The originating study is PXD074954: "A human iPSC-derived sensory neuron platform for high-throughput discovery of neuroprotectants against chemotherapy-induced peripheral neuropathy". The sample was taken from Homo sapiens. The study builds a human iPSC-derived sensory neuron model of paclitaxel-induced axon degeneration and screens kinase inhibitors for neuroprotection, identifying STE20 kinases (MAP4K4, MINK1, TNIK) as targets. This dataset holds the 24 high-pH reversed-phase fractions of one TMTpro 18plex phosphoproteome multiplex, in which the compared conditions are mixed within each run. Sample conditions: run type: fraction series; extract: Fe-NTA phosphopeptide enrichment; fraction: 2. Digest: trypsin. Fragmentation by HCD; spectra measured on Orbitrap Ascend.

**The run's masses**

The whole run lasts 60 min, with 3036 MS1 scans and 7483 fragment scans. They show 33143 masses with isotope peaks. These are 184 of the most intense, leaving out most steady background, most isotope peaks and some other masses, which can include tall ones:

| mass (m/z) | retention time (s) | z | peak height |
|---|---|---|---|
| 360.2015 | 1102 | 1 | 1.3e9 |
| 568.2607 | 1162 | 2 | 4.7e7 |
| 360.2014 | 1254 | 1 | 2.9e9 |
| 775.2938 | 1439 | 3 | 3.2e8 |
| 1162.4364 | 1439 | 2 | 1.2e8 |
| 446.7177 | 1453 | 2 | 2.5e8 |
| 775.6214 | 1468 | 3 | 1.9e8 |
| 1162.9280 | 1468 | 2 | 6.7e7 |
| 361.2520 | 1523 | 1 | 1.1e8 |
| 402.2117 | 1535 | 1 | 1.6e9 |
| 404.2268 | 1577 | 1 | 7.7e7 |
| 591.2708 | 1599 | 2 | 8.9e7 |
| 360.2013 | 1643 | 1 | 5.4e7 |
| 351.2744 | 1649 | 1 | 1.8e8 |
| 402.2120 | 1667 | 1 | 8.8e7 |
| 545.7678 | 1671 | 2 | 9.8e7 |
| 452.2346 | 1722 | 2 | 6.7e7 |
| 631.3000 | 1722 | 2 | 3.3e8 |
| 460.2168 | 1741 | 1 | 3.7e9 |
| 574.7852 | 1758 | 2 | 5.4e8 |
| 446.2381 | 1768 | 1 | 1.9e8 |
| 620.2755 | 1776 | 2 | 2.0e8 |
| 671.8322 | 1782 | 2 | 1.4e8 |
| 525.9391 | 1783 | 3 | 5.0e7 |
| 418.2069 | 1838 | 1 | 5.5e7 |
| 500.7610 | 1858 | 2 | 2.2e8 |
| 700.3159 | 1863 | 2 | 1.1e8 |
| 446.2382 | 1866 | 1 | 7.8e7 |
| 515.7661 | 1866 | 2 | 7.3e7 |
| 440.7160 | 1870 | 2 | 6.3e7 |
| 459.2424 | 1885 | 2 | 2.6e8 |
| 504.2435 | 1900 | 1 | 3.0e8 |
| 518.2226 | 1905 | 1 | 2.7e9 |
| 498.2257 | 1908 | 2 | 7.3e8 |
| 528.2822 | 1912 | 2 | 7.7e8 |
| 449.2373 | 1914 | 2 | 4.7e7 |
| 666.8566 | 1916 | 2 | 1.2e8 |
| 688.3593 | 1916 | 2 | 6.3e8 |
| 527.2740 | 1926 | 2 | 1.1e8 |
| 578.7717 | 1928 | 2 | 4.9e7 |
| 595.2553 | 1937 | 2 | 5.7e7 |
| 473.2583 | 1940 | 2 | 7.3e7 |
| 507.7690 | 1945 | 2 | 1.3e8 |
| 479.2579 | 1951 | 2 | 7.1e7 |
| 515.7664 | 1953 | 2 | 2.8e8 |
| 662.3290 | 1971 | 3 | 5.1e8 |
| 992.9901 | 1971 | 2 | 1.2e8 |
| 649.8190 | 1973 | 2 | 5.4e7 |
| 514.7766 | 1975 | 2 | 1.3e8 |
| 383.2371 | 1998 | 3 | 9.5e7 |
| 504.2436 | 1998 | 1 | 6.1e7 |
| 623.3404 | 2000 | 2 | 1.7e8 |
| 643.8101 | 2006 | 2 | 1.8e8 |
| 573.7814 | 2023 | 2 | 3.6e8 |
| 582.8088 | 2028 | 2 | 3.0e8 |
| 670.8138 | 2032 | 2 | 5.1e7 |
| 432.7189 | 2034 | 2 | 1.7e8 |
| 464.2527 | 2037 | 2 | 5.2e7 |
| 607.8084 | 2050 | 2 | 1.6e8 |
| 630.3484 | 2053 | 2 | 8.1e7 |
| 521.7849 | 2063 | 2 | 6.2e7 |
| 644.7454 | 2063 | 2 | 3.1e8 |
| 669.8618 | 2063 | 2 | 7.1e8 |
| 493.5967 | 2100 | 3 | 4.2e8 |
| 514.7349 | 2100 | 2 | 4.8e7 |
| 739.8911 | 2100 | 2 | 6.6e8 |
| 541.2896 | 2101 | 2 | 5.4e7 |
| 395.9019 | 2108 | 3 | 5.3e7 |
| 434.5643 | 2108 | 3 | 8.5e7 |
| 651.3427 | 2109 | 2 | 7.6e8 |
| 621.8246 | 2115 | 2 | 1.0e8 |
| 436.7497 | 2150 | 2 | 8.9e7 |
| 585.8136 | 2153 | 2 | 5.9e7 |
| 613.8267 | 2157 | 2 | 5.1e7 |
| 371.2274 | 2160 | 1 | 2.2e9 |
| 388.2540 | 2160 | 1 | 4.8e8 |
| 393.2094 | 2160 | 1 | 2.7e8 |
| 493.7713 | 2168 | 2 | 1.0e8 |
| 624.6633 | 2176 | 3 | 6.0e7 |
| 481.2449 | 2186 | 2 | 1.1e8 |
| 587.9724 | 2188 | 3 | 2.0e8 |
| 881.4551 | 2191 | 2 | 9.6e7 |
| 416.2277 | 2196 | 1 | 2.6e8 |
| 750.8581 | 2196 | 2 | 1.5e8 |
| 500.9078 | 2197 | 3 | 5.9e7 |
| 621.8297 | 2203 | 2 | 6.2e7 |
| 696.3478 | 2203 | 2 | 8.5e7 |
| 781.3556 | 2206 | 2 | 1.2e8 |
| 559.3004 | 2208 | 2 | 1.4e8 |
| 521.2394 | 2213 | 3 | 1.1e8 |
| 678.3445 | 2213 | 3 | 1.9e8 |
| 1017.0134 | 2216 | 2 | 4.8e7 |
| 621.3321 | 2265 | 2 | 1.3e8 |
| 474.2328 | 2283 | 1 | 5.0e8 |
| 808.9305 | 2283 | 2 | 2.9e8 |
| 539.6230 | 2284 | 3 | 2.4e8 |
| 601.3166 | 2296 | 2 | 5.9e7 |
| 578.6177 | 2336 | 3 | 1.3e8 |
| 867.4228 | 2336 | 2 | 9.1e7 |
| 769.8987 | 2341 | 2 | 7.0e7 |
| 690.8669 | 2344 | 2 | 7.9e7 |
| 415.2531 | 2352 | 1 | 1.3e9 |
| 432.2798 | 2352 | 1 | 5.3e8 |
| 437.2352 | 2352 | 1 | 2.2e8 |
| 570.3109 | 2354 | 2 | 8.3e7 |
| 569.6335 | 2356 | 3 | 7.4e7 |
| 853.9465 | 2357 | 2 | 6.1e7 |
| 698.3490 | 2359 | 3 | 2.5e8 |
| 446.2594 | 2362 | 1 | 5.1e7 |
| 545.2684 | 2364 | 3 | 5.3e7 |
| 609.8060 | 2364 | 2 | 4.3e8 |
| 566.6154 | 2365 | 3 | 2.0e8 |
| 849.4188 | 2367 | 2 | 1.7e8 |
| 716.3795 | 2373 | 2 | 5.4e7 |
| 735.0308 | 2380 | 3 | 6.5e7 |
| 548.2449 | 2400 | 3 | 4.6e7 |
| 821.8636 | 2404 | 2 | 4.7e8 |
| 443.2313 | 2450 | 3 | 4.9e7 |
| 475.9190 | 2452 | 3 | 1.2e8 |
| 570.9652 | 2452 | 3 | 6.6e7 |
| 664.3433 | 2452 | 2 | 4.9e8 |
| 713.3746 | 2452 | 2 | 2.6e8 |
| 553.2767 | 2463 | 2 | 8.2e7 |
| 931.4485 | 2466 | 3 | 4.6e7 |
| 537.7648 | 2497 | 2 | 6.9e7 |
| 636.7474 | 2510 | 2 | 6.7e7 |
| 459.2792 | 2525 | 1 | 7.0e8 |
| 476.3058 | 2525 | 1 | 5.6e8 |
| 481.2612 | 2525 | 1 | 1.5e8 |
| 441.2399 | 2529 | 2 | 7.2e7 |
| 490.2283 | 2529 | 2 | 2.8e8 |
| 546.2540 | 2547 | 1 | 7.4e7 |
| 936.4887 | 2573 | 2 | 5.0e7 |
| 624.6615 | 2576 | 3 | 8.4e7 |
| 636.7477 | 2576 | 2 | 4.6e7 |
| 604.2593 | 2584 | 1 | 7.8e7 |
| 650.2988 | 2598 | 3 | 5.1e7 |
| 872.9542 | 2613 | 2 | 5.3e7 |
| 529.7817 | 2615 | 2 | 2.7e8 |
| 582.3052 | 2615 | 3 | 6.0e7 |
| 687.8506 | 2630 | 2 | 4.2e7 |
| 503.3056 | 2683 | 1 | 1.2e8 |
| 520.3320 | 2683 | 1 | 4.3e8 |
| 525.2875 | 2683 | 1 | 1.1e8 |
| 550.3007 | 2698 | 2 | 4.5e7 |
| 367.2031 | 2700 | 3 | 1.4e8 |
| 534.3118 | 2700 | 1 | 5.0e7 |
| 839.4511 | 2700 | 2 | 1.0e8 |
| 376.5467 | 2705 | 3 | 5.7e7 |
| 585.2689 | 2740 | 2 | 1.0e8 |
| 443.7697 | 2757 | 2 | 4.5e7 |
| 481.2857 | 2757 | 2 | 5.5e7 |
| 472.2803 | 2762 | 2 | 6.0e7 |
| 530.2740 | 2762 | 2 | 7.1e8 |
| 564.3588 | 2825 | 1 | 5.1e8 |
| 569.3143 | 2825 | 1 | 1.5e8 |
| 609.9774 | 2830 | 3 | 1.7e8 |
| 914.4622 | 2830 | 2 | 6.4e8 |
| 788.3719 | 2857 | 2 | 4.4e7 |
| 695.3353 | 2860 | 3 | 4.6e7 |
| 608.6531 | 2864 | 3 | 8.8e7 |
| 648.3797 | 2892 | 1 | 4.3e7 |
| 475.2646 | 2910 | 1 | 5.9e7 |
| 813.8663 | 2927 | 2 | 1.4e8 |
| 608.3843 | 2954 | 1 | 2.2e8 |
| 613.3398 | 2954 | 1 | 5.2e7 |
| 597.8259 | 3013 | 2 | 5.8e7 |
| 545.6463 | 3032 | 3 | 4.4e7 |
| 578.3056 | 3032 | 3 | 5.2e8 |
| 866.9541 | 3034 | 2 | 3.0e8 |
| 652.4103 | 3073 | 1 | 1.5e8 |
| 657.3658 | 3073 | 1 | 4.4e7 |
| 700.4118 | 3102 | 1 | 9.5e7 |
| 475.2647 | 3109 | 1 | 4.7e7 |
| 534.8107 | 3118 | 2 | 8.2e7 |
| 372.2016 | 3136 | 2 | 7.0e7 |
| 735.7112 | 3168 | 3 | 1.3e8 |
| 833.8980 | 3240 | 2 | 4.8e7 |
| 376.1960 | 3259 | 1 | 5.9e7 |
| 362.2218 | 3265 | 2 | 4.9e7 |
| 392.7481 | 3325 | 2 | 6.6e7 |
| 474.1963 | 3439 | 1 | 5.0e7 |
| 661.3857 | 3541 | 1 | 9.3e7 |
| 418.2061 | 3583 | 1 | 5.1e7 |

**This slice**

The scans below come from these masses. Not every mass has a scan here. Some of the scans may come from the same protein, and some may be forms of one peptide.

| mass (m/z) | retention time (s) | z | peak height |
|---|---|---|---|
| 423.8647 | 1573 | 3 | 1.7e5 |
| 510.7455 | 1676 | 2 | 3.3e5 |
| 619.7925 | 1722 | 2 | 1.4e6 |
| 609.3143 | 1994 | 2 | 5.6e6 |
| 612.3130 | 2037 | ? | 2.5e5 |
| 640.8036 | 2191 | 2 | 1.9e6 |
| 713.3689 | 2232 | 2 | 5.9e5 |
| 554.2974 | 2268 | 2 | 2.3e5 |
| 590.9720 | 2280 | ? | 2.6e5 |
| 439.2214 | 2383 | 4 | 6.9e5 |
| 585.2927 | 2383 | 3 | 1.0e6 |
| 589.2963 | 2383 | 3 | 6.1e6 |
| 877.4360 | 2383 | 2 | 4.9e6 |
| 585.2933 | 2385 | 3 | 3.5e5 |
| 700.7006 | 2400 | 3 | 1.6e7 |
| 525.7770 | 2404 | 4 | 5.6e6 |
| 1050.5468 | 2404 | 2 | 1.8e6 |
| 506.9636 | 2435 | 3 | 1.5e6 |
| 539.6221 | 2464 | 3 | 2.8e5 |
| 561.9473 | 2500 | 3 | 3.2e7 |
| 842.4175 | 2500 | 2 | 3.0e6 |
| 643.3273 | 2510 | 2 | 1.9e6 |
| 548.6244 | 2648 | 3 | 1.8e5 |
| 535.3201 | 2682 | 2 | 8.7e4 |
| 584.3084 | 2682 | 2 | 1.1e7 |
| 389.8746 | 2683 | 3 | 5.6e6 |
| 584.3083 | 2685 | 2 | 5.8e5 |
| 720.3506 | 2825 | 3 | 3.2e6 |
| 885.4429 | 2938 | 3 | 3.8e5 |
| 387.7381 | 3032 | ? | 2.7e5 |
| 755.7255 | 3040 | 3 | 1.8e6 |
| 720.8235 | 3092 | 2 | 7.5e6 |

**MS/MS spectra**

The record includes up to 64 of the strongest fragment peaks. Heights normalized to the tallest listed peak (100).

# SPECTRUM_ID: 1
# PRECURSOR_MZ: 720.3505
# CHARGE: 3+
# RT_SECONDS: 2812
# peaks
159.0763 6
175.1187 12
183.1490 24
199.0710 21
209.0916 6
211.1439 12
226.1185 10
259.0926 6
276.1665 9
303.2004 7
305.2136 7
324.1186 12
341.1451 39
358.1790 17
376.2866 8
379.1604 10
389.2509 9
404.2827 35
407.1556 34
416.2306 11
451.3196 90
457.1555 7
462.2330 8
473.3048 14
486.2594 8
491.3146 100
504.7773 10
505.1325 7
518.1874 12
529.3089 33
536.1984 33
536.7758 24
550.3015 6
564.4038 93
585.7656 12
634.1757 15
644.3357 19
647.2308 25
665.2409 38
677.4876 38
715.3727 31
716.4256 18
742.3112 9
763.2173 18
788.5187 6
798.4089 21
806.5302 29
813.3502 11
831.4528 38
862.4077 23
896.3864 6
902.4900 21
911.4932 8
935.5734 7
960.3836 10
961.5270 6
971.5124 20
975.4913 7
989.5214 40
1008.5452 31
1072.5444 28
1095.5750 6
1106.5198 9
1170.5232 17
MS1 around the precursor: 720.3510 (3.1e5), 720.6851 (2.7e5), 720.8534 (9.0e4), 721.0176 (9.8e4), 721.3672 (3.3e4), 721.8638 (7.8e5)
Best candidate: [TMTpro]-FC[Carbamidomethyl]MAYIS[Phospho]ADQHK[TMTpro] (confidence 30%); else [TMTpro]-FC[Carbamidomethyl]MAY[Phospho]ISADQHK[TMTpro] (confidence 25%)
Positional isomers that this scan does not fully resolve.
Peak labels (first sequence):
* 831.45 = y4
* 902.49 = y5
* 971.51 = y6-H3PO4
* 716.43 = y3
* 416.23 = y4++
* 486.26 = y6-H3PO4++

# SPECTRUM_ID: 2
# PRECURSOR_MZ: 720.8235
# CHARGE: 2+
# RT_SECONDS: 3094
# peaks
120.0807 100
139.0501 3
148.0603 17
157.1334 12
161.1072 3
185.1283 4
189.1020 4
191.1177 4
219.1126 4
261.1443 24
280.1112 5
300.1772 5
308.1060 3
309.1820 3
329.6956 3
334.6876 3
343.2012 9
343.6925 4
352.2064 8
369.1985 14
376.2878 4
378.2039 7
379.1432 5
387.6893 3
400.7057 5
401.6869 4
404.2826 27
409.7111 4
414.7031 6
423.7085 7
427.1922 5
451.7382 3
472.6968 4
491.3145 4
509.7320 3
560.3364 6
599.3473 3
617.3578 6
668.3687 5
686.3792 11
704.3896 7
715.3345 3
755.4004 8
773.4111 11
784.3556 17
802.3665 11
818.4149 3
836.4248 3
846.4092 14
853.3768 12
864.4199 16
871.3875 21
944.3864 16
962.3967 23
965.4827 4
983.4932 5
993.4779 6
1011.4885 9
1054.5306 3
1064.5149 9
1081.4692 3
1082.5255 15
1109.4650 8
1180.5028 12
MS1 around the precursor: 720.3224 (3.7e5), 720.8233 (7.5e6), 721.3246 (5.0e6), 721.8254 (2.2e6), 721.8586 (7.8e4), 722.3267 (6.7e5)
Best candidate: [TMTpro]-VSS[Phospho]GSC[Carbamidomethyl]FALE (confidence 95%)
Peak labels:
* 120.08 = F immonium
* 404.28 = b1
* 261.14 = y2
* 962.40 = b6
* 148.06 = y1
* 784.36 = b5-H2O
* 944.39 = b6-H2O
* 864.42 = b6-H3PO4
* 1082.53 = b8-H3PO4
* 1180.50 = b8
* 157.13 = internal-AL-CO
* 802.37 = b5
* 1011.49 = b7-H3PO4
* 1109.47 = b7
* 704.39 = b5-H3PO4
* 560.34 = b3-H3PO4
* 617.36 = b4-H3PO4
* 280.11 = internal-C[Carbamidomethyl]F-CO
* 379.14 = internal-C[Carbamidomethyl]FA
* 376.29 = a1
* 219.11 = internal-FA
* 185.13 = internal-AL
* 191.12 = internal-FA-CO
* 491.31 = b2
* 1081.47 = a7
* 715.33 = b4
* 308.11 = internal-C[Carbamidomethyl]F

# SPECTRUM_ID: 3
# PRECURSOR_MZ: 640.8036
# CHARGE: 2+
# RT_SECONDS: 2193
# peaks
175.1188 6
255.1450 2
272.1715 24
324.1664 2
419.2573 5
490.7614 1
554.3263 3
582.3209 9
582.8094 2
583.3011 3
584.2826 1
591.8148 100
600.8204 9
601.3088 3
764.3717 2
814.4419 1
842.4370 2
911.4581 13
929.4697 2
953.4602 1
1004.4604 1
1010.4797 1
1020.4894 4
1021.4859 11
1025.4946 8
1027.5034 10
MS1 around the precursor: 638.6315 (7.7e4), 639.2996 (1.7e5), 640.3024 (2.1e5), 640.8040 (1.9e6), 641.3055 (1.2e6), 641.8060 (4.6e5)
Best candidate: [TMTpro]-NYPYS[Phospho]PR (confidence 99%)
Peak labels:
* 591.81 = precursor-H3PO4++
* 272.17 = y2
* 911.46 = b5-H3PO4
* 582.32 = b2
* 175.12 = y1
* 419.26 = b1
* 601.31 = y5-H3PO4
* 554.33 = a2
* 255.15 = y2-NH3
* 764.37 = y6-H3PO4
* 842.44 = b4
* 814.44 = a4

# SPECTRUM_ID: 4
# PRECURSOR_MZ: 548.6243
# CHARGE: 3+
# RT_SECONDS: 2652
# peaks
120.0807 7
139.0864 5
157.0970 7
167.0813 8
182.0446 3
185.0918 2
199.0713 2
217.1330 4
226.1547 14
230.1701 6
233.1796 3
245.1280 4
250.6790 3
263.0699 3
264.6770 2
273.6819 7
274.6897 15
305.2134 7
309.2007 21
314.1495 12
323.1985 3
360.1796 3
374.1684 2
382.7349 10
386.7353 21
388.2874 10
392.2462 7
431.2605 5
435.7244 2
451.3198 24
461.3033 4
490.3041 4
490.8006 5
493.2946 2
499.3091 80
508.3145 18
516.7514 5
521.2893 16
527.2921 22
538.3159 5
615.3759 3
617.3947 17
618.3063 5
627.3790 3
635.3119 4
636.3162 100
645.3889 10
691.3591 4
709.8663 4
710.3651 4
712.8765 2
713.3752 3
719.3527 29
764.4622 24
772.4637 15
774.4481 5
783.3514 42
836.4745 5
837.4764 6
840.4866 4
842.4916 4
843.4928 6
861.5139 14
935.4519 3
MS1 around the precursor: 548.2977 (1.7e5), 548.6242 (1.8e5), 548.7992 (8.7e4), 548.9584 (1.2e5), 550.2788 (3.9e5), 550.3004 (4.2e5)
Best candidate: [TMTpro]-SEDM[Oxidation]PFS[Dehydrated]PK[TMTpro] (confidence 90%)
Peak labels:
* 636.32 = b3
* 783.35 = b4
* 719.35 = b4-CH4SO
* 451.32 = y1
* 764.46 = y4
* 527.29 = precursor-CH4SO+++
* 309.20 = y3++
* 617.39 = y3
* 521.29 = b2
* 274.69 = y2++
* 861.51 = y5
* 314.15 = internal-PFS[Dehydrated]
* 382.73 = y4++
* 167.08 = internal-S[Dehydrated]P
* 120.08 = F immonium
* 392.25 = b1
* 305.21 = cleaved tag
* 431.26 = y5++
* 139.09 = internal-S[Dehydrated]P-CO
* 618.31 = b3-H2O
* 217.13 = internal-PF-CO
* 245.13 = internal-PF
* 263.07 = internal-DM[Oxidation]
* 493.29 = a2

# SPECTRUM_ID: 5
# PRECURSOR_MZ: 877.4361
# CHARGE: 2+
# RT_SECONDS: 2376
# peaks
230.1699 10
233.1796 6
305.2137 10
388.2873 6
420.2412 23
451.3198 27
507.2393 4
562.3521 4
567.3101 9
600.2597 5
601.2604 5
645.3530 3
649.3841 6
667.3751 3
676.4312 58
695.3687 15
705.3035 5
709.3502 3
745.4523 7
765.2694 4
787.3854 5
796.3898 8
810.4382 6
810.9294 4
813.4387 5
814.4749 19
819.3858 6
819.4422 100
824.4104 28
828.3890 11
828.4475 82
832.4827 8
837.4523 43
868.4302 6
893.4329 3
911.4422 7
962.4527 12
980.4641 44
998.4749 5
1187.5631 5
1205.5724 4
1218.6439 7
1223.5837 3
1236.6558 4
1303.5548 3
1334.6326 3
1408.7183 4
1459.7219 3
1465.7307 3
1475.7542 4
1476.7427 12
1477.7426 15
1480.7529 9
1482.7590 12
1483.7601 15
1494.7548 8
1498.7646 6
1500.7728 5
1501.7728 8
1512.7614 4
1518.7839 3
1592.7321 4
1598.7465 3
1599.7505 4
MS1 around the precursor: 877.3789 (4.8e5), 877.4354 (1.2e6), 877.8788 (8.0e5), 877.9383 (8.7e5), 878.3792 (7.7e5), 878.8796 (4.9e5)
Best candidate: [TMTpro]-DFQESS[Phospho]PQK[TMTpro] (confidence 99%)
Peak labels:
* 828.45 = precursor-H3PO4++
* 676.43 = y3
* 980.46 = b6-H3PO4
* 824.41 = b4
* 451.32 = y1
* 420.24 = b1
* 695.37 = b3
* 305.21 = cleaved tag
* 567.31 = b2
* 832.48 = y5-H3PO4
* 911.44 = b5
* 745.45 = y4-H3PO4
* 868.43 = precursor-H2O++
* 1187.56 = y7
* 1236.66 = y8-H3PO4
* 562.35 = y2-NH3
* 1205.57 = b8-H3PO4
* 667.38 = a3
* 1334.63 = y8
* 1303.55 = b8
* 893.43 = b5-H2O

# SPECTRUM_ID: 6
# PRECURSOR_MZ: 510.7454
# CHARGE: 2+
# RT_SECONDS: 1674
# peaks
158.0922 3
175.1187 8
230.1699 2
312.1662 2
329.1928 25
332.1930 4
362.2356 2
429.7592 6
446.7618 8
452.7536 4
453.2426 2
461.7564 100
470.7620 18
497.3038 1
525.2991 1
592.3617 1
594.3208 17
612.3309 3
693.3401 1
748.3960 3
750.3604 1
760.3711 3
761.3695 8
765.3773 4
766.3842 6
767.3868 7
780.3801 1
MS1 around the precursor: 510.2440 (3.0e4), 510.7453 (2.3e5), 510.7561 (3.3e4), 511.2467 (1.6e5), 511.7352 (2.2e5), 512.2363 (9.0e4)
Best candidate: no confident match

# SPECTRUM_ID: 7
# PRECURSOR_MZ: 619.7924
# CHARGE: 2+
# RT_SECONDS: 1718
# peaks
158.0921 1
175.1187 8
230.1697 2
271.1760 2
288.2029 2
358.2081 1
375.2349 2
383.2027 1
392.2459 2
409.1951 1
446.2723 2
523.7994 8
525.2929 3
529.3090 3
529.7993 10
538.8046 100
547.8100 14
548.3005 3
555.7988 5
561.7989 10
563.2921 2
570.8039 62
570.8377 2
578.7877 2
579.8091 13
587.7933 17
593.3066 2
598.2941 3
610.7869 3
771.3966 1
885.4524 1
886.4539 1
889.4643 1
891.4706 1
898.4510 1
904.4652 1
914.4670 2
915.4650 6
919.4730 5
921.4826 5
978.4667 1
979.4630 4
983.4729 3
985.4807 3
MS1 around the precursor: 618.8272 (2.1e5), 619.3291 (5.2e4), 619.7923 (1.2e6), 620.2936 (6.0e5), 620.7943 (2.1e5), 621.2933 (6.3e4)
Best candidate: [TMTpro]-SSS[Phospho]M[Oxidation]ASLR (confidence 45%); else [TMTpro]-SS[Phospho]SM[Oxidation]ASLR (confidence 45%)
Positional isomers that this scan does not fully resolve.
Peak labels (first sequence):
* 570.80 = precursor-H3PO4++
* 587.79 = precursor-CH4SO++
* 175.12 = y1
* 548.30 = b3-H3PO4
* 610.79 = precursor-H2O++
* 529.31 = y5-CH4SO
* 392.25 = b1
* 593.31 = y5
* 446.27 = y4
* 288.20 = y2
* 271.18 = y2-NH3
* 375.23 = y3
* 158.09 = y1-NH3
* 358.21 = y3-NH3

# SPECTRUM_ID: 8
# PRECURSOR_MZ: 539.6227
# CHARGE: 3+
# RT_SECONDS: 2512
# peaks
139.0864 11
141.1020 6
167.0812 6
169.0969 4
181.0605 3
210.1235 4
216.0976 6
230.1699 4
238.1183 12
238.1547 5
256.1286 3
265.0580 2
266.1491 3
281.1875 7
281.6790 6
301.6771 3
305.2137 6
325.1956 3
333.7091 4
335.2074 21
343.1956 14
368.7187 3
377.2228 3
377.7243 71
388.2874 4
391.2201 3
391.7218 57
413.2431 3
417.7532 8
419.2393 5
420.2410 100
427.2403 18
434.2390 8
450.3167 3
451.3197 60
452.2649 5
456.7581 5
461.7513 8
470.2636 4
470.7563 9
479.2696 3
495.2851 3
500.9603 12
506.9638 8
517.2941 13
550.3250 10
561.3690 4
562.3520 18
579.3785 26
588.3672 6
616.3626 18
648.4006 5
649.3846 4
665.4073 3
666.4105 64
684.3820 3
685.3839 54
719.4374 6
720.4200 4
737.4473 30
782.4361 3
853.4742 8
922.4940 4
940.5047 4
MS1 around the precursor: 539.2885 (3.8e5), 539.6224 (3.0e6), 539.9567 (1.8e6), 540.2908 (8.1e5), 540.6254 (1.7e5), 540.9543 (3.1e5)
Best candidate: [TMTpro]-DPVS[Phospho]PASQK[TMTpro] (confidence 99%)
Peak labels:
* 420.24 = b1
* 666.41 = y3
* 451.32 = y1
* 685.38 = b4-H3PO4
* 737.45 = y4
* 579.38 = y2
* 616.36 = b3
* 562.35 = y2-NH3
* 517.29 = b2
* 238.12 = internal-PAS-H2O
* 550.33 = y8-H3PO4++
* 853.47 = b6-H3PO4
* 417.75 = y5++
* 506.96 = precursor-H3PO4+++
* 281.68 = y2-NH3++
* 141.10 = internal-PA-CO
* 216.10 = internal-SQ
* 588.37 = a3
* 305.21 = cleaved tag
* 719.44 = y4-H2O
* 452.26 = y6-H3PO4++
* 648.40 = y3-H2O
* 649.38 = y3-NH3
* 333.71 = y3++
* 169.10 = internal-PA
* 940.50 = b7-H3PO4
* 561.37 = y2-H2O
* 720.42 = y4-NH3
* 325.20 = y3-NH3++
* 256.13 = internal-PAS
* 782.44 = b5-H3PO4
* 265.06 = internal-S[Phospho]P

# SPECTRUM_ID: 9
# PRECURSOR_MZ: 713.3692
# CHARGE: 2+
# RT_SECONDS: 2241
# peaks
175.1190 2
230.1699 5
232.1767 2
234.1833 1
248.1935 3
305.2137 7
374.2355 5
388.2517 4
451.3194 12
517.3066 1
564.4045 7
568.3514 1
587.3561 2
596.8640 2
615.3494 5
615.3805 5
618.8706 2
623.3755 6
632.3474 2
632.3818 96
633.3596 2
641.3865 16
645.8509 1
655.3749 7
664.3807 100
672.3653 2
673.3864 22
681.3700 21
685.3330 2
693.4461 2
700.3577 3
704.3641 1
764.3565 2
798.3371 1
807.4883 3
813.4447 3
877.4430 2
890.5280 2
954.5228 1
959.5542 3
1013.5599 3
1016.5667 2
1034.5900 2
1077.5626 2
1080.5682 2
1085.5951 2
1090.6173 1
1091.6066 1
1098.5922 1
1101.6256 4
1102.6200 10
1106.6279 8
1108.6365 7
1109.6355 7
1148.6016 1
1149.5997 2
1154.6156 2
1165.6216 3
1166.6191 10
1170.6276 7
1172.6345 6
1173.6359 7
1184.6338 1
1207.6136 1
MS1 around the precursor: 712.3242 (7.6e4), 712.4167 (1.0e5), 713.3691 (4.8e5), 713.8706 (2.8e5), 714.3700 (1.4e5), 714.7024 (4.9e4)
Best candidate: [TMTpro]-S[Phospho]GGEM[Oxidation]LK[TMTpro] (confidence 45%)
Peak labels:
* 664.38 = precursor-H3PO4++
* 681.37 = precursor-CH4SO++
* 451.32 = y1
* 305.21 = cleaved tag
* 564.40 = y2
* 764.36 = b5-H3PO4
* 877.44 = b6-H3PO4
* 890.53 = y6-CH4SO
* 954.52 = y6
* 704.36 = precursor-H2O++
* 798.34 = b5-CH4SO

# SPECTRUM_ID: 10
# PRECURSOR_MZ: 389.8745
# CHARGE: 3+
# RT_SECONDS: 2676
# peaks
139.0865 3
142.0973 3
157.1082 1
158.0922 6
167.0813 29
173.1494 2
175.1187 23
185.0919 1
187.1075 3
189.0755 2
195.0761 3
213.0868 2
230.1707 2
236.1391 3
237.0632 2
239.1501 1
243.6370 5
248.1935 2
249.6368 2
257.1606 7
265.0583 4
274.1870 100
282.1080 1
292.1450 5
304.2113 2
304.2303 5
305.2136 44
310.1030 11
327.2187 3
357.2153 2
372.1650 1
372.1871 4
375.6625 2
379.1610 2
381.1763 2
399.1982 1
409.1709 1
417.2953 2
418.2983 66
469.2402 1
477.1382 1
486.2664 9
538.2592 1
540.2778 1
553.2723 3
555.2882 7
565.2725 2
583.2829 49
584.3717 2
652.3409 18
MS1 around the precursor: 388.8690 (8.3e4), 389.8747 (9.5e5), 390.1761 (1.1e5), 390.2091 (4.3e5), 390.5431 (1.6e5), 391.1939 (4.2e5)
Best candidate: [TMTpro]-LPS[Phospho]PDVR (confidence 99%)
Peak labels:
* 274.19 = y2
* 418.30 = b1
* 305.21 = cleaved tag
* 175.12 = y1
* 652.34 = y6-H3PO4
* 486.27 = y4
* 555.29 = y5-H3PO4
* 257.16 = y2-NH3
* 158.09 = y1-NH3
* 243.64 = y4++
* 265.06 = internal-PS[Phospho]
* 372.19 = y3-NH3
* 584.37 = b3-H3PO4
* 357.22 = precursor-H3PO4+++
* 237.06 = internal-PS[Phospho]-CO
* 213.09 = internal-PD
* 375.66 = y6++
* 469.24 = y4-NH3
* 185.09 = internal-PD-CO
* 477.14 = internal-PS[Phospho]PD
* 157.11 = y1-H2O

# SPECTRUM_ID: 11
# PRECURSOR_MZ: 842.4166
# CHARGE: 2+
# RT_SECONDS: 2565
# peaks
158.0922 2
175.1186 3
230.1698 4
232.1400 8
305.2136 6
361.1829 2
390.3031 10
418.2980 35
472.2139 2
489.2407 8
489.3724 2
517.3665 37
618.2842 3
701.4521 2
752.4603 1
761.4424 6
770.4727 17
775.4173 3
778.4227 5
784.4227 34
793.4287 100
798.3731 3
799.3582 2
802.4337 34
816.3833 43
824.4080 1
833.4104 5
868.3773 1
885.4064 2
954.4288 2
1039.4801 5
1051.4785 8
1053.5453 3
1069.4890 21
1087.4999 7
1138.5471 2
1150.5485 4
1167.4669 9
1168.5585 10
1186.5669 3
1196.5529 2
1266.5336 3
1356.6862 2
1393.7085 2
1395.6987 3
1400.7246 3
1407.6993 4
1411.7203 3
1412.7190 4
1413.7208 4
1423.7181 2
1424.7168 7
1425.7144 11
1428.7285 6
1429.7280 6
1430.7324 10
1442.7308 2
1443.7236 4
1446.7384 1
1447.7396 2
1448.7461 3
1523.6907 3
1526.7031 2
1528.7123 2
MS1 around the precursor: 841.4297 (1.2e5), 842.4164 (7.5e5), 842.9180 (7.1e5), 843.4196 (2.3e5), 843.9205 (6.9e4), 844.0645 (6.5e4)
Best candidate: [TMTpro]-IVPSS[Phospho]PTEQEGR (confidence 99%)
Peak labels:
* 793.43 = precursor-H3PO4++
* 816.38 = y7
* 517.37 = b2
* 418.30 = b1
* 1069.49 = y10-H3PO4
* 770.47 = b5-H3PO4
* 1168.56 = y11-H3PO4
* 390.30 = a1
* 1167.47 = y10
* 489.24 = y4
* 232.14 = y2
* 305.21 = cleaved tag
* 833.41 = precursor-H2O++
* 1266.53 = y11
* 798.37 = y7-H2O
* 175.12 = y1
* 618.28 = y5
* 885.41 = y8-H3PO4
* 489.37 = a2
* 361.18 = y3
* 799.36 = y7-NH3
* 701.45 = b4
* 158.09 = y1-NH3
* 472.21 = y4-NH3

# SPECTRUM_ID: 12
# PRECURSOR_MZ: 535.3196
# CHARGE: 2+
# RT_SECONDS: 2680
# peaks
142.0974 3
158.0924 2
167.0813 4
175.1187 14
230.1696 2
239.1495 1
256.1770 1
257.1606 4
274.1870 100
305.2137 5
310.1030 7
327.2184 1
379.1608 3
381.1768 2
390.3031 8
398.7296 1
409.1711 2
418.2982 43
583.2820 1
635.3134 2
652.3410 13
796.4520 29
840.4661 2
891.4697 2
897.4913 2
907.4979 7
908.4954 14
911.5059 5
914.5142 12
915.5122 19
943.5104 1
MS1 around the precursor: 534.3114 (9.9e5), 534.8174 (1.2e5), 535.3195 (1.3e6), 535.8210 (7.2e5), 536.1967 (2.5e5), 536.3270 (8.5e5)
Relative to scan 10, the neutral mass is about 97.98 Da lighter. The peaks in common include scan 10's b1, y1 and y2.
Best candidate: [TMTpro]-LPS[Dehydrated]PDVR (confidence 80%)
Peak labels:
* 274.19 = y2
* 418.30 = b1
* 796.45 = b5
* 175.12 = y1
* 652.34 = y6
* 390.30 = a1
* 305.21 = cleaved tag
* 257.16 = y2-NH3
* 167.08 = internal-PS[Dehydrated]
* 379.16 = internal-PS[Dehydrated]PD
* 158.09 = y1-NH3
* 635.31 = y6-NH3
* 381.18 = internal-S[Dehydrated]PDV
* 256.18 = y2-H2O

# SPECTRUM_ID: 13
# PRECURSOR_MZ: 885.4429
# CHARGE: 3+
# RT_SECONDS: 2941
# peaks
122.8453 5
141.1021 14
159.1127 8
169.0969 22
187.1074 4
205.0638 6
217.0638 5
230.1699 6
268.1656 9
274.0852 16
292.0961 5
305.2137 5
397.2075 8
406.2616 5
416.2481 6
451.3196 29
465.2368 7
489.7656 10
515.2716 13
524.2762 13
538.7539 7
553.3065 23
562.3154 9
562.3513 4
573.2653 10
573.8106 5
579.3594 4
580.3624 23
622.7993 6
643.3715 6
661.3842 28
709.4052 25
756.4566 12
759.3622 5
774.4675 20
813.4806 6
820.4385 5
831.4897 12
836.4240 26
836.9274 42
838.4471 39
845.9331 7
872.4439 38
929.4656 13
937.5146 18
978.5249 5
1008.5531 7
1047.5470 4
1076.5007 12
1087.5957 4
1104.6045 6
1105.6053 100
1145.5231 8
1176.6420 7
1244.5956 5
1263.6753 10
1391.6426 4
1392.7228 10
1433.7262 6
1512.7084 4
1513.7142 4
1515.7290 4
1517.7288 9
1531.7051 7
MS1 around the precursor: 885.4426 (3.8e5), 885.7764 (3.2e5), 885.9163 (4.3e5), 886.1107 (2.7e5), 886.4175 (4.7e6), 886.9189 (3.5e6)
Best candidate: [TMTpro]-TS[Phospho]SVLGM[Oxidation]SVESAPAVEEEK[TMTpro] (confidence 65%); else [TMTpro]-TSS[Phospho]VLGM[Oxidation]SVESAPAVEEEK[TMTpro] (confidence 35%)
Positional isomers that this scan does not fully resolve.
Peak labels (first sequence):
* 1105.61 = y7
* 838.45 = y4
* 872.44 = b5
* 451.32 = y1
* 661.38 = b4-H3PO4
* 709.41 = y3
* 553.31 = y7++
* 580.36 = y2
* 169.10 = internal-AP
* 774.47 = b5-H3PO4
* 937.51 = y5
* 274.09 = internal-GM[Oxidation]S-H2O
* 141.10 = internal-AP-CO
* 929.47 = b6
* 1076.50 = b7
* 831.49 = b6-H3PO4
* 573.27 = b2
* 1263.68 = y9
* 1392.72 = y10
* 268.17 = internal-PAV
* 562.32 = b3-H3PO4
* 159.11 = internal-SV-CO
* 1145.52 = b8-H2O
* 397.21 = internal-PAVE
* 1531.71 = b12-H2O
* 1008.55 = y6
* 1176.64 = y8
* 205.06 = internal-GM[Oxidation]
* 406.26 = b1
* 305.21 = cleaved tag
* 820.44 = y4-H2O
* 978.52 = b7-H3PO4
* 292.10 = internal-GM[Oxidation]S
* 1244.60 = b9-H2O
* 759.36 = b4
* 187.11 = internal-SV
* 1087.60 = y7-H2O
* 562.35 = y2-H2O
* 1391.64 = b10

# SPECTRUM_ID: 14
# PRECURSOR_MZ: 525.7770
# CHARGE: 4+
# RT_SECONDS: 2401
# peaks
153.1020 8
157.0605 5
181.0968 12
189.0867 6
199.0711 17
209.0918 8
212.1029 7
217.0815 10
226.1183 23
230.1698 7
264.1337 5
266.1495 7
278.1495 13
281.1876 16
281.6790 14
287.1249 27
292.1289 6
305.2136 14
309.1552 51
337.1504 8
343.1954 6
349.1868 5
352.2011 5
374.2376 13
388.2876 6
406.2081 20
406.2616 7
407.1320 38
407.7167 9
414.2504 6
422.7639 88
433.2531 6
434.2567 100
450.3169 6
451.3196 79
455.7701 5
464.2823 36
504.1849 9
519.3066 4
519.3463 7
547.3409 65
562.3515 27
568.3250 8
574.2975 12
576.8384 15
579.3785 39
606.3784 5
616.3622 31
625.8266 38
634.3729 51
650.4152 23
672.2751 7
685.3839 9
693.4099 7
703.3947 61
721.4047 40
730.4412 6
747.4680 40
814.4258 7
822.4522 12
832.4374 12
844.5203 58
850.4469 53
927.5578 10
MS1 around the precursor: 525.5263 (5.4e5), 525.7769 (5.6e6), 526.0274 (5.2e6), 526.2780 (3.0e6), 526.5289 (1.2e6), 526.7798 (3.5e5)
Best candidate: [TMTpro]-ELSSEPQT[Phospho]PPAQK[TMTpro] (confidence 99%)
Peak labels:
* 434.26 = b1
* 422.76 = y5++
* 451.32 = y1
* 547.34 = b2
* 703.39 = b4-H2O
* 844.52 = y5
* 850.45 = b5
* 634.37 = b3
* 747.47 = y4
* 721.40 = b4
* 579.38 = y2
* 625.83 = y8++
* 407.13 = internal-PQT[Phospho]
* 464.28 = y6-H3PO4++
* 616.36 = b3-H2O
* 562.35 = y2-NH3
* 650.42 = y3
* 226.12 = internal-PQ
* 199.07 = internal-SE-H2O
* 576.84 = y8-H3PO4++
* 281.68 = y2-NH3++
* 305.21 = cleaved tag
* 374.24 = y4++
* 832.44 = b5-H2O
* 822.45 = a5
* 217.08 = internal-SE
* 927.56 = y6-H3PO4
* 504.18 = internal-PQT[Phospho]P
* 672.28 = internal-PQT[Phospho]PPA
* 693.41 = a4
* 266.15 = internal-PPA
* 406.26 = a1
* 519.35 = a2
* 730.44 = y4-NH3
* 189.09 = internal-SE-CO
* 414.25 = y5-NH3++
* 606.38 = a3

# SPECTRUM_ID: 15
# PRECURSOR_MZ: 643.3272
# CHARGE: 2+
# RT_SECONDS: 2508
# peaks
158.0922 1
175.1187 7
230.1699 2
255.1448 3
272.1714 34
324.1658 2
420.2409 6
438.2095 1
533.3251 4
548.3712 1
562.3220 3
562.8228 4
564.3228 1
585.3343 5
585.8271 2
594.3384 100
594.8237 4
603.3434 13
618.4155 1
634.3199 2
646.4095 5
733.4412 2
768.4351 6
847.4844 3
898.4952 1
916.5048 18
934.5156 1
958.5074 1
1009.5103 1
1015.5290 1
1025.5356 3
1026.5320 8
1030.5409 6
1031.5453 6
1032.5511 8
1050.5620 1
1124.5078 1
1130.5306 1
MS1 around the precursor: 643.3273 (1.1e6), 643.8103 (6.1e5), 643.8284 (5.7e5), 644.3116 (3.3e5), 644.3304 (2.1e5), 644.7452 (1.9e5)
Best candidate: [TMTpro]-DLISNS[Phospho]PR (confidence 99%)
Peak labels:
* 594.34 = precursor-H3PO4++
* 272.17 = y2
* 916.50 = b6-H3PO4
* 175.12 = y1
* 768.44 = y7-H3PO4
* 420.24 = b1
* 646.41 = b3
* 533.33 = b2
* 255.14 = y2-NH3
* 847.48 = b5
* 733.44 = b4
* 634.32 = precursor-H2O++
* 618.42 = a3
* 158.09 = y1-NH3

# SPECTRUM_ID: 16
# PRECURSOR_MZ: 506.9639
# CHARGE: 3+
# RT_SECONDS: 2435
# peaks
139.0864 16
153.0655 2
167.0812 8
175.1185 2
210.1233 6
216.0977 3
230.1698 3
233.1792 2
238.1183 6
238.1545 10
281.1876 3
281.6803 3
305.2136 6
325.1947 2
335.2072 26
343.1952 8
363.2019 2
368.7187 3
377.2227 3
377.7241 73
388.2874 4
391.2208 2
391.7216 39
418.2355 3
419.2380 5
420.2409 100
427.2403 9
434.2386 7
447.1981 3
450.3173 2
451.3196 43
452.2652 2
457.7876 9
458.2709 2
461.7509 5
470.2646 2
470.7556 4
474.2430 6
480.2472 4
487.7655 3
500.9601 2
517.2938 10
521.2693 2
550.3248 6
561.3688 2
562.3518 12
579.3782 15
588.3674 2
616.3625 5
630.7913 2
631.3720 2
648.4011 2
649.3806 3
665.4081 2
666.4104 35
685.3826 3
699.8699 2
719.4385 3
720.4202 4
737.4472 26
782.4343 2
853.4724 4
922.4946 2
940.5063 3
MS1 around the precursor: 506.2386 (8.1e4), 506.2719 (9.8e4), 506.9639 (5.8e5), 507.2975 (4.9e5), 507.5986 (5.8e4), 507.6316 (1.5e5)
Compared with scan 8, the neutral mass is about 97.98 Da lighter. Shared peaks include scan 8's b1, b2, b3, y1, y2, y3 and y4.
Best candidate: [TMTpro]-DPVS[Dehydrated]PASQK[TMTpro] (confidence 90%)
Peak labels:
* 420.24 = b1
* 451.32 = y1
* 666.41 = y3
* 737.45 = y4
* 139.09 = internal-S[Dehydrated]P-CO
* 579.38 = y2
* 562.35 = y2-NH3
* 517.29 = b2
* 167.08 = internal-S[Dehydrated]P
* 434.24 = internal-PVS[Dehydrated]PA
* 550.32 = y8++
* 305.21 = cleaved tag
* 238.12 = internal-S[Dehydrated]PA
* 616.36 = b3
* 853.47 = b6
* 720.42 = y4-NH3
* 649.38 = y3-NH3
* 685.38 = b4
* 216.10 = internal-SQ
* 719.44 = y4-H2O
* 281.68 = y2-NH3++
* 940.51 = b7
* 782.43 = b5
* 500.96 = precursor-H2O+++
* 922.49 = b7-H2O
* 561.37 = y2-H2O
* 452.27 = y6++
* 648.40 = y3-H2O
* 521.27 = internal-PVS[Dehydrated]PAS
* 325.19 = y3-NH3++
* 588.37 = a3
* 363.20 = internal-PVS[Dehydrated]P

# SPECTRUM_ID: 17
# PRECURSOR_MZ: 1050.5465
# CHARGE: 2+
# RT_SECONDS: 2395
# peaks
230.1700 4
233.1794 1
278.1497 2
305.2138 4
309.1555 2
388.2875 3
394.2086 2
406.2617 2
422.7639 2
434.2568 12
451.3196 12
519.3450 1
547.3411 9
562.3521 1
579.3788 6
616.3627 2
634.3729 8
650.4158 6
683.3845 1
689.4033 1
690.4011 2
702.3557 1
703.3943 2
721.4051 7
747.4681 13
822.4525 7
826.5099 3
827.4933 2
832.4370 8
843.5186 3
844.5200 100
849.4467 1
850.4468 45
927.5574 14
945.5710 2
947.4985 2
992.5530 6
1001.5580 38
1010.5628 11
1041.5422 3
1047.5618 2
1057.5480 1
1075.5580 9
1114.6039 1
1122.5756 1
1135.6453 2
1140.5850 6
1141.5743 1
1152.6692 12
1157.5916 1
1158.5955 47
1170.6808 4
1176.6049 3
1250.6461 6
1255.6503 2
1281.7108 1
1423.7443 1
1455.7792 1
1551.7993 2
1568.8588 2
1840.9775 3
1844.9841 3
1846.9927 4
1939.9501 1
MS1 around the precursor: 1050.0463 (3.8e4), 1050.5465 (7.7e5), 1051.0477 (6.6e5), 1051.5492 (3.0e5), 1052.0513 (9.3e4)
The same neutral mass as scan 14, in a different charge state and at about the same time. The peaks in common include that scan's b3, b4, b5, y1, y2, y3, y4 and y5.
Best candidate: [TMTpro]-ELSSEPQT[Phospho]PPAQK[TMTpro] (confidence 99%)
Peak labels:
* 844.52 = y5
* 1158.60 = b8-H3PO4
* 850.45 = b5
* 1001.56 = precursor-H3PO4++
* 927.56 = y6-H3PO4
* 747.47 = y4
* 434.26 = b1
* 451.32 = y1
* 1152.67 = y8-H3PO4
* 547.34 = b2
* 1075.56 = b7
* 634.37 = b3
* 832.44 = b5-H2O
* 822.45 = a5
* 721.41 = b4
* 650.42 = y3
* 1250.65 = y8
* 579.38 = y2
* 305.21 = cleaved tag
* 1041.54 = precursor-H2O++
* 406.26 = a1
* 703.39 = b4-H2O
* 947.50 = b6
* 1551.80 = b12-H3PO4
* 394.21 = internal-PPAQ
* 1047.56 = a7
* 827.49 = y5-NH3
* 1255.65 = b9-H3PO4
* 616.36 = b3-H2O
* 1568.86 = y12-H3PO4
* 1455.78 = y11-H3PO4
* 1057.55 = b7-H2O
* 519.35 = a2
* 1423.74 = b11-H3PO4
* 1281.71 = y9-H3PO4
* 562.35 = y2-NH3

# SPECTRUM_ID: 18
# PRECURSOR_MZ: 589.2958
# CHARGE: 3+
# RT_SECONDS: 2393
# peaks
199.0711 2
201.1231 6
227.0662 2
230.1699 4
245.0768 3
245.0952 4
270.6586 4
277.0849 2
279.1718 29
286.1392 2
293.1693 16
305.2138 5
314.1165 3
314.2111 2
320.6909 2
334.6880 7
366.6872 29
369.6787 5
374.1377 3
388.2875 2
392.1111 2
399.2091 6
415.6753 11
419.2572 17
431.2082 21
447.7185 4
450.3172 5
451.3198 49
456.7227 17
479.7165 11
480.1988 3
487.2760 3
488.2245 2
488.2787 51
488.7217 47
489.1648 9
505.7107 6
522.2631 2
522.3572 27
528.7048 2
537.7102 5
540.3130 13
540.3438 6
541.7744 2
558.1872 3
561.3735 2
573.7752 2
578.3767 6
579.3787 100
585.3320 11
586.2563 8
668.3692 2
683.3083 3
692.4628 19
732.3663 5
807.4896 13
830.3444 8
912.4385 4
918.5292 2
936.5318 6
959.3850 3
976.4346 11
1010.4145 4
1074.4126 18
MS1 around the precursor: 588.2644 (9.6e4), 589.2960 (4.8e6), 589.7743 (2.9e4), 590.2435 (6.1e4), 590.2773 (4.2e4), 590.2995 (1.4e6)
Best candidate: [TMTpro]-NS[Phospho]PM[Oxidation]EDLGAK[TMTpro] (confidence 99%)
Peak labels:
* 579.38 = y3
* 488.28 = b2-H3PO4
* 451.32 = y1
* 522.36 = y2
* 692.46 = y4
* 1074.41 = b6
* 419.26 = b1
* 807.49 = y5
* 585.33 = b3-H3PO4
* 976.43 = b6-H3PO4
* 489.16 = internal-PM[Oxidation]ED
* 830.34 = b4
* 586.26 = b2
* 936.53 = y6
* 732.37 = b4-H3PO4
* 305.21 = cleaved tag
* 1010.41 = b6-CH4SO
* 245.10 = internal-PM[Oxidation]
* 959.39 = b5
* 374.14 = internal-PM[Oxidation]E
* 245.08 = internal-ED
* 683.31 = b3
* 392.11 = internal-M[Oxidation]ED
* 227.07 = internal-ED-H2O
* 286.14 = internal-DLG
* 277.08 = internal-M[Oxidation]E
* 918.53 = y6-H2O

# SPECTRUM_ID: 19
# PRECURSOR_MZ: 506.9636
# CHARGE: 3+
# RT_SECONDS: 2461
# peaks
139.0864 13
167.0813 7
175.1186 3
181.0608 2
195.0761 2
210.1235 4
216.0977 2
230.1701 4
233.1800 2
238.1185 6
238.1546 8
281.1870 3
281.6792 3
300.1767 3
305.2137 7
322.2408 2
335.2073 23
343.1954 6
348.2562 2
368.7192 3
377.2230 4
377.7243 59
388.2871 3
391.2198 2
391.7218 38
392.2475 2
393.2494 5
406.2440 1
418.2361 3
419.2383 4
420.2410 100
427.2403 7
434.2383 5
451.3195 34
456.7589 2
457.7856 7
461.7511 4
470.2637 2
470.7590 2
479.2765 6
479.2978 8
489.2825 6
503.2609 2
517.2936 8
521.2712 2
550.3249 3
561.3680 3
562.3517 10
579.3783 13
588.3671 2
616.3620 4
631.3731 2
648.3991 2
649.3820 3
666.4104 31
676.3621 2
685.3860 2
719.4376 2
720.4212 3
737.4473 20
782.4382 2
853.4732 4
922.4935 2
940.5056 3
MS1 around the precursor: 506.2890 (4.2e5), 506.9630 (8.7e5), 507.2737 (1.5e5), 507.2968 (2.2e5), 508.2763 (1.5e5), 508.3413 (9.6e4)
Same precursor as scan 16 and at about the same time. Recurring here: scan 16's b5, b6, b7, y1, y2, y3, y4 and y8++.
Best candidate: [TMTpro]-DPVS[Dehydrated]PASQK[TMTpro] (confidence 90%)
Peak labels:
* 420.24 = b1
* 451.32 = y1
* 666.41 = y3
* 737.45 = y4
* 139.09 = internal-S[Dehydrated]P-CO
* 579.38 = y2
* 562.35 = y2-NH3
* 517.29 = b2
* 167.08 = internal-S[Dehydrated]P
* 305.21 = cleaved tag
* 238.12 = internal-S[Dehydrated]PA
* 434.24 = internal-PVS[Dehydrated]PA
* 616.36 = b3
* 853.47 = b6
* 550.32 = y8++
* 281.68 = y2-NH3++
* 720.42 = y4-NH3
* 940.51 = b7
* 649.38 = y3-NH3
* 561.37 = y2-H2O
* 392.25 = a1
* 719.44 = y4-H2O
* 216.10 = internal-SQ
* 685.39 = b4
* 782.44 = b5
* 588.37 = a3
* 922.49 = b7-H2O
* 521.27 = internal-PVS[Dehydrated]PAS
* 648.40 = y3-H2O

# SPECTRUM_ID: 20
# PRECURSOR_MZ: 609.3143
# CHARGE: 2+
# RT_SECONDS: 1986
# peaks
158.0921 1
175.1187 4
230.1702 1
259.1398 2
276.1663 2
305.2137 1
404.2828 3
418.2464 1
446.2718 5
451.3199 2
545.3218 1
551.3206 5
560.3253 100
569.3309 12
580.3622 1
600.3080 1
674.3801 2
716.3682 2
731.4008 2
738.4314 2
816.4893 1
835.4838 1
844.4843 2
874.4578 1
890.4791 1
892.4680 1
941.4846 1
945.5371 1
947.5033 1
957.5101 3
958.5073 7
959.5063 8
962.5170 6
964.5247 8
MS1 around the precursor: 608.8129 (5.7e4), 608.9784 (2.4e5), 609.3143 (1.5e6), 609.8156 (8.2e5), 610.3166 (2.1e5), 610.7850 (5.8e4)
Best candidate: [TMTpro]-VSNS[Phospho]GITR (confidence 65%); else [TMTpro]-VS[Phospho]NSGITR (confidence 35%)
Positional isomers that this scan does not fully resolve.
Peak labels (first sequence):
* 560.33 = precursor-H3PO4++
* 446.27 = y4
* 175.12 = y1
* 404.28 = b1
* 259.14 = y2-NH3
* 674.38 = b4-H3PO4
* 716.37 = y7-H3PO4
* 844.48 = b6-H3PO4
* 731.40 = b5-H3PO4
* 276.17 = y2
* 600.31 = precursor-H2O++
* 945.54 = b7-H3PO4
* 158.09 = y1-NH3
* 305.21 = cleaved tag

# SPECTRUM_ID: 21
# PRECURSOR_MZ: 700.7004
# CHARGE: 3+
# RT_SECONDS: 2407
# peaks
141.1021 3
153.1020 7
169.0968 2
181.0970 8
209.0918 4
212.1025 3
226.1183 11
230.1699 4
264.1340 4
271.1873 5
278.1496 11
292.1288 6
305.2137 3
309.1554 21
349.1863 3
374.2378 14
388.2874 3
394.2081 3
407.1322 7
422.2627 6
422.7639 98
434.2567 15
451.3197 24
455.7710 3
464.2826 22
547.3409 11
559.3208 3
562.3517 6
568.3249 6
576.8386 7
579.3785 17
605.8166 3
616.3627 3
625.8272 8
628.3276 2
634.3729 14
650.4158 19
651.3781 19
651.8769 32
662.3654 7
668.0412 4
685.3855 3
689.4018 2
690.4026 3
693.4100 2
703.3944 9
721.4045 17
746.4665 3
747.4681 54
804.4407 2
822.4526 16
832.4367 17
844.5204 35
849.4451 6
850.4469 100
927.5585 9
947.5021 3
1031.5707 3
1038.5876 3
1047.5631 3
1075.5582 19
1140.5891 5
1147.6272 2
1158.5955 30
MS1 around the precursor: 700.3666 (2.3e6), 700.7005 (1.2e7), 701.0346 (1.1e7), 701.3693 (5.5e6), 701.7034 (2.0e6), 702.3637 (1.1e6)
Same neutral mass as scan 14, in a different charge state and at about the same time. Shared peaks include scan 14's y1, y2, y3, y4, y4++, y5, y5++ and y8++.
Best candidate: [TMTpro]-ELSSEPQT[Phospho]PPAQK[TMTpro] (confidence 99%)
Peak labels:
* 850.45 = b5
* 422.76 = y5++
* 747.47 = y4
* 844.52 = y5
* 1158.60 = b8-H3PO4
* 451.32 = y1
* 464.28 = y6-H3PO4++
* 650.42 = y3
* 1075.56 = b7
* 579.38 = y2
* 832.44 = b5-H2O
* 721.40 = b4
* 822.45 = a5
* 434.26 = b1
* 634.37 = b3
* 374.24 = y4++
* 547.34 = b2
* 226.12 = internal-PQ
* 703.39 = b4-H2O
* 927.56 = y6-H3PO4
* 625.83 = y8++
* 576.84 = y8-H3PO4++
* 407.13 = internal-PQT[Phospho]
* 562.35 = y2-NH3
* 668.04 = precursor-H3PO4+++
* 141.10 = internal-PA-CO
* 394.21 = internal-PPAQ
* 1047.56 = a7
* 305.21 = cleaved tag
* 616.36 = b3-H2O
* 947.50 = b6
* 169.10 = internal-PA
* 693.41 = a4

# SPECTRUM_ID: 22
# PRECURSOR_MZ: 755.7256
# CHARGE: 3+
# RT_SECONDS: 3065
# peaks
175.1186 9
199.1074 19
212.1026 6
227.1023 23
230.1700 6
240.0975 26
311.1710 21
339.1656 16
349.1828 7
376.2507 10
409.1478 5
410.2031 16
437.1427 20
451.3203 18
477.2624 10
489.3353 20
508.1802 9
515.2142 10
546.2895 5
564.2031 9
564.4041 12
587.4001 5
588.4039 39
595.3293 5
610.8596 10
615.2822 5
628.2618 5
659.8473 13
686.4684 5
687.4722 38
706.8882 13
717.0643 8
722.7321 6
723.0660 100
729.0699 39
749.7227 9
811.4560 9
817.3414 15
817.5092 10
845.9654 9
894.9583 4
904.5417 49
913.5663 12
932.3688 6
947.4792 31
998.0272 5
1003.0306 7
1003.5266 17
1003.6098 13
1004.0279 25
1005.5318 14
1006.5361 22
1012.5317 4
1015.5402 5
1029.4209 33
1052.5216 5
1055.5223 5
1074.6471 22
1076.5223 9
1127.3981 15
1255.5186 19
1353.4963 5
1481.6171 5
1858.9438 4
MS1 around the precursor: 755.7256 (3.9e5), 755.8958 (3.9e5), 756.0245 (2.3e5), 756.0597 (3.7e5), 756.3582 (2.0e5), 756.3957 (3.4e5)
Best candidate: [TMTpro]-GDS[Phospho]LK[TMTpro]EPTSIAESSR (confidence 90%)
Peak labels:
* 723.07 = precursor-H3PO4+++
* 947.48 = y9
* 659.85 = b6++
* 477.26 = b2
* 610.86 = b6-H3PO4++
* 845.97 = y13-H3PO4++
* 175.12 = y1
* 1076.52 = y10
* 811.46 = y12++
* 749.72 = precursor-H2O+++
* 349.18 = y3
* 595.33 = b5++
* 546.29 = b3-H3PO4
* 894.96 = y13++

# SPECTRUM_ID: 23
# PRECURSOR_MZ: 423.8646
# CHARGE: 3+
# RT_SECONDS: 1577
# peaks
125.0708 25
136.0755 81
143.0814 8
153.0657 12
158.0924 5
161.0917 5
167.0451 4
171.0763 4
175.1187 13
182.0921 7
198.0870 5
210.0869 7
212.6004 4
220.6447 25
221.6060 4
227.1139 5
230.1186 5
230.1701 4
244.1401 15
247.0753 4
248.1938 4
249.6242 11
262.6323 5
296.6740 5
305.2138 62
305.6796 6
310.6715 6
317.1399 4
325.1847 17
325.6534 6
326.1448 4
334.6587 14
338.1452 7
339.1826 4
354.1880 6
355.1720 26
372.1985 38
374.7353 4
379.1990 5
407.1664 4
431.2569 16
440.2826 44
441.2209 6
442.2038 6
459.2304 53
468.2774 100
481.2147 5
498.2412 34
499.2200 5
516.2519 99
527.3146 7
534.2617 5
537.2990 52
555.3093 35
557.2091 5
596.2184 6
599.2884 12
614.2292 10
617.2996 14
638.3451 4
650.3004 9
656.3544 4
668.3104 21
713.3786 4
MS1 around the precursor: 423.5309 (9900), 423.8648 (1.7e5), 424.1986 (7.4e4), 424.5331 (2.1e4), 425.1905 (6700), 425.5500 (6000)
Best candidate: [TMTpro]-YSTGSQS[Phospho]R (confidence 99%)
Peak labels:
* 468.28 = b1
* 516.25 = y5-H3PO4
* 136.08 = Y immonium
* 305.21 = cleaved tag
* 459.23 = y4-H3PO4
* 537.30 = b2-H2O
* 440.28 = a1
* 372.20 = y3-H3PO4
* 555.31 = b2
* 244.14 = y2-H3PO4
* 617.30 = y6-H3PO4
* 175.12 = y1
* 614.23 = y5
* 527.31 = a2
* 596.22 = y5-H2O
* 158.09 = y1-NH3
* 230.12 = y4-H3PO4++
* 557.21 = y4
* 656.35 = b3
* 638.35 = b3-H2O
* 713.38 = b4

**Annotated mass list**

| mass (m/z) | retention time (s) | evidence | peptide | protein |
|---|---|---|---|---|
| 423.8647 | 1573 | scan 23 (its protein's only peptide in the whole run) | [TMTpro]-YSTGSQS[Phospho]R | ADGRL3 (rests on one peptide) |
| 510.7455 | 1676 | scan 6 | unlabelled | - |
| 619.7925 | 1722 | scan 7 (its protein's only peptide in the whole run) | [TMTpro]-SSS[Phospho]M[Oxidation]ASLR (site uncertain) | USP31 (rests on one peptide) |
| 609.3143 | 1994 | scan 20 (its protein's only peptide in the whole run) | [TMTpro]-VSNS[Phospho]GITR (site uncertain) | CCT4 (rests on one peptide) |
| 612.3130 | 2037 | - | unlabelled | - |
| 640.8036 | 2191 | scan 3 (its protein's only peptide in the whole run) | [TMTpro]-NYPYS[Phospho]PR | BABAM2 (rests on one peptide) |
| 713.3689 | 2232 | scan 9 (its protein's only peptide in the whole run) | [TMTpro]-S[Phospho]GGEM[Oxidation]LK[TMTpro] (only a guess) | HEATR5B, if the peptide is right (rests on one peptide) |
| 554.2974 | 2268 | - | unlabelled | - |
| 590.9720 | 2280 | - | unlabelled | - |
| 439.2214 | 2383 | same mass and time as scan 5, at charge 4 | [TMTpro]-DFQESS[Phospho]PQK[TMTpro] | MAP1A |
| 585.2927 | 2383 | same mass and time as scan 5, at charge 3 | [TMTpro]-DFQESS[Phospho]PQK[TMTpro] | MAP1A |
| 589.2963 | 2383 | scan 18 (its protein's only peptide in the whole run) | [TMTpro]-NS[Phospho]PM[Oxidation]EDLGAK[TMTpro] | TBC1D9B (rests on one peptide) |
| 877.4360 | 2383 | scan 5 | [TMTpro]-DFQESS[Phospho]PQK[TMTpro] | MAP1A |
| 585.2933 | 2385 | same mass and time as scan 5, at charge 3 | [TMTpro]-DFQESS[Phospho]PQK[TMTpro] | MAP1A |
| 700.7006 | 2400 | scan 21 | [TMTpro]-ELSSEPQT[Phospho]PPAQK[TMTpro] | MAP1A |
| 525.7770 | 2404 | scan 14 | [TMTpro]-ELSSEPQT[Phospho]PPAQK[TMTpro] | MAP1A |
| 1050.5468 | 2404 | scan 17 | [TMTpro]-ELSSEPQT[Phospho]PPAQK[TMTpro] | MAP1A |
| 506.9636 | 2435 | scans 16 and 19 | [TMTpro]-DPVS[Dehydrated]PASQK[TMTpro] | TP53BP1 |
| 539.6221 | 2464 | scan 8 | [TMTpro]-DPVS[Phospho]PASQK[TMTpro] | TP53BP1 |
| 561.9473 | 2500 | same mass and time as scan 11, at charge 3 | [TMTpro]-IVPSS[Phospho]PTEQEGR | TP53BP1 |
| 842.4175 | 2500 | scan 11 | [TMTpro]-IVPSS[Phospho]PTEQEGR | TP53BP1 |
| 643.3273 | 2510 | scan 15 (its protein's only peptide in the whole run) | [TMTpro]-DLISNS[Phospho]PR | POLR2C (rests on one peptide) |
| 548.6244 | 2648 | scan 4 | [TMTpro]-SEDM[Oxidation]PFS[Dehydrated]PK[TMTpro] | TP53BP1 |
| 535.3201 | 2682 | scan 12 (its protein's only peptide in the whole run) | [TMTpro]-LPS[Dehydrated]PDVR (uncertain) | C1orf198, if the peptide is right (rests on one peptide) |
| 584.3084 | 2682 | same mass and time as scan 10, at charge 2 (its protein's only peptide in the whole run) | [TMTpro]-LPS[Phospho]PDVR | C1orf198 (rests on one peptide) |
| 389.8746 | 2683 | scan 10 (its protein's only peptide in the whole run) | [TMTpro]-LPS[Phospho]PDVR | C1orf198 (rests on one peptide) |
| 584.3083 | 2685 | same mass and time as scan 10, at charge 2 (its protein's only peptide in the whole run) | [TMTpro]-LPS[Phospho]PDVR | C1orf198 (rests on one peptide) |
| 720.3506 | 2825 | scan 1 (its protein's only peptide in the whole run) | [TMTpro]-FC[Carbamidomethyl]MAYIS[Phospho]ADQHK[TMTpro] (only a guess) | SMCR8, if the peptide is right (rests on one peptide) |
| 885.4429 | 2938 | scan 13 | [TMTpro]-TS[Phospho]SVLGM[Oxidation]SVESAPAVEEEK[TMTpro] (site uncertain) | TP53BP1 |
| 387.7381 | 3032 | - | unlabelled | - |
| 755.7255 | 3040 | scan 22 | [TMTpro]-GDS[Phospho]LK[TMTpro]EPTSIAESSR | ZDHHC5 |
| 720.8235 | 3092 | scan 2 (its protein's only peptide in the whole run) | [TMTpro]-VSS[Phospho]GSC[Carbamidomethyl]FALE | MTCH1 (rests on one peptide) |

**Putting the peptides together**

- Scans 4, 8, 11, 13, 16 and 19: 4 peptides of TP53-binding protein 1 (TP53BP1, Q12888). These scans cover residues 117-135, 259-267, 376-387 and 1098-1106 of its 1972 residues.
- Scans 5, 14, 17 and 21: 2 peptides of Microtubule-associated protein 1A (MAP1A, P78559). These scans cover residues 497-509 and 1757-1765 of its 2803 residues.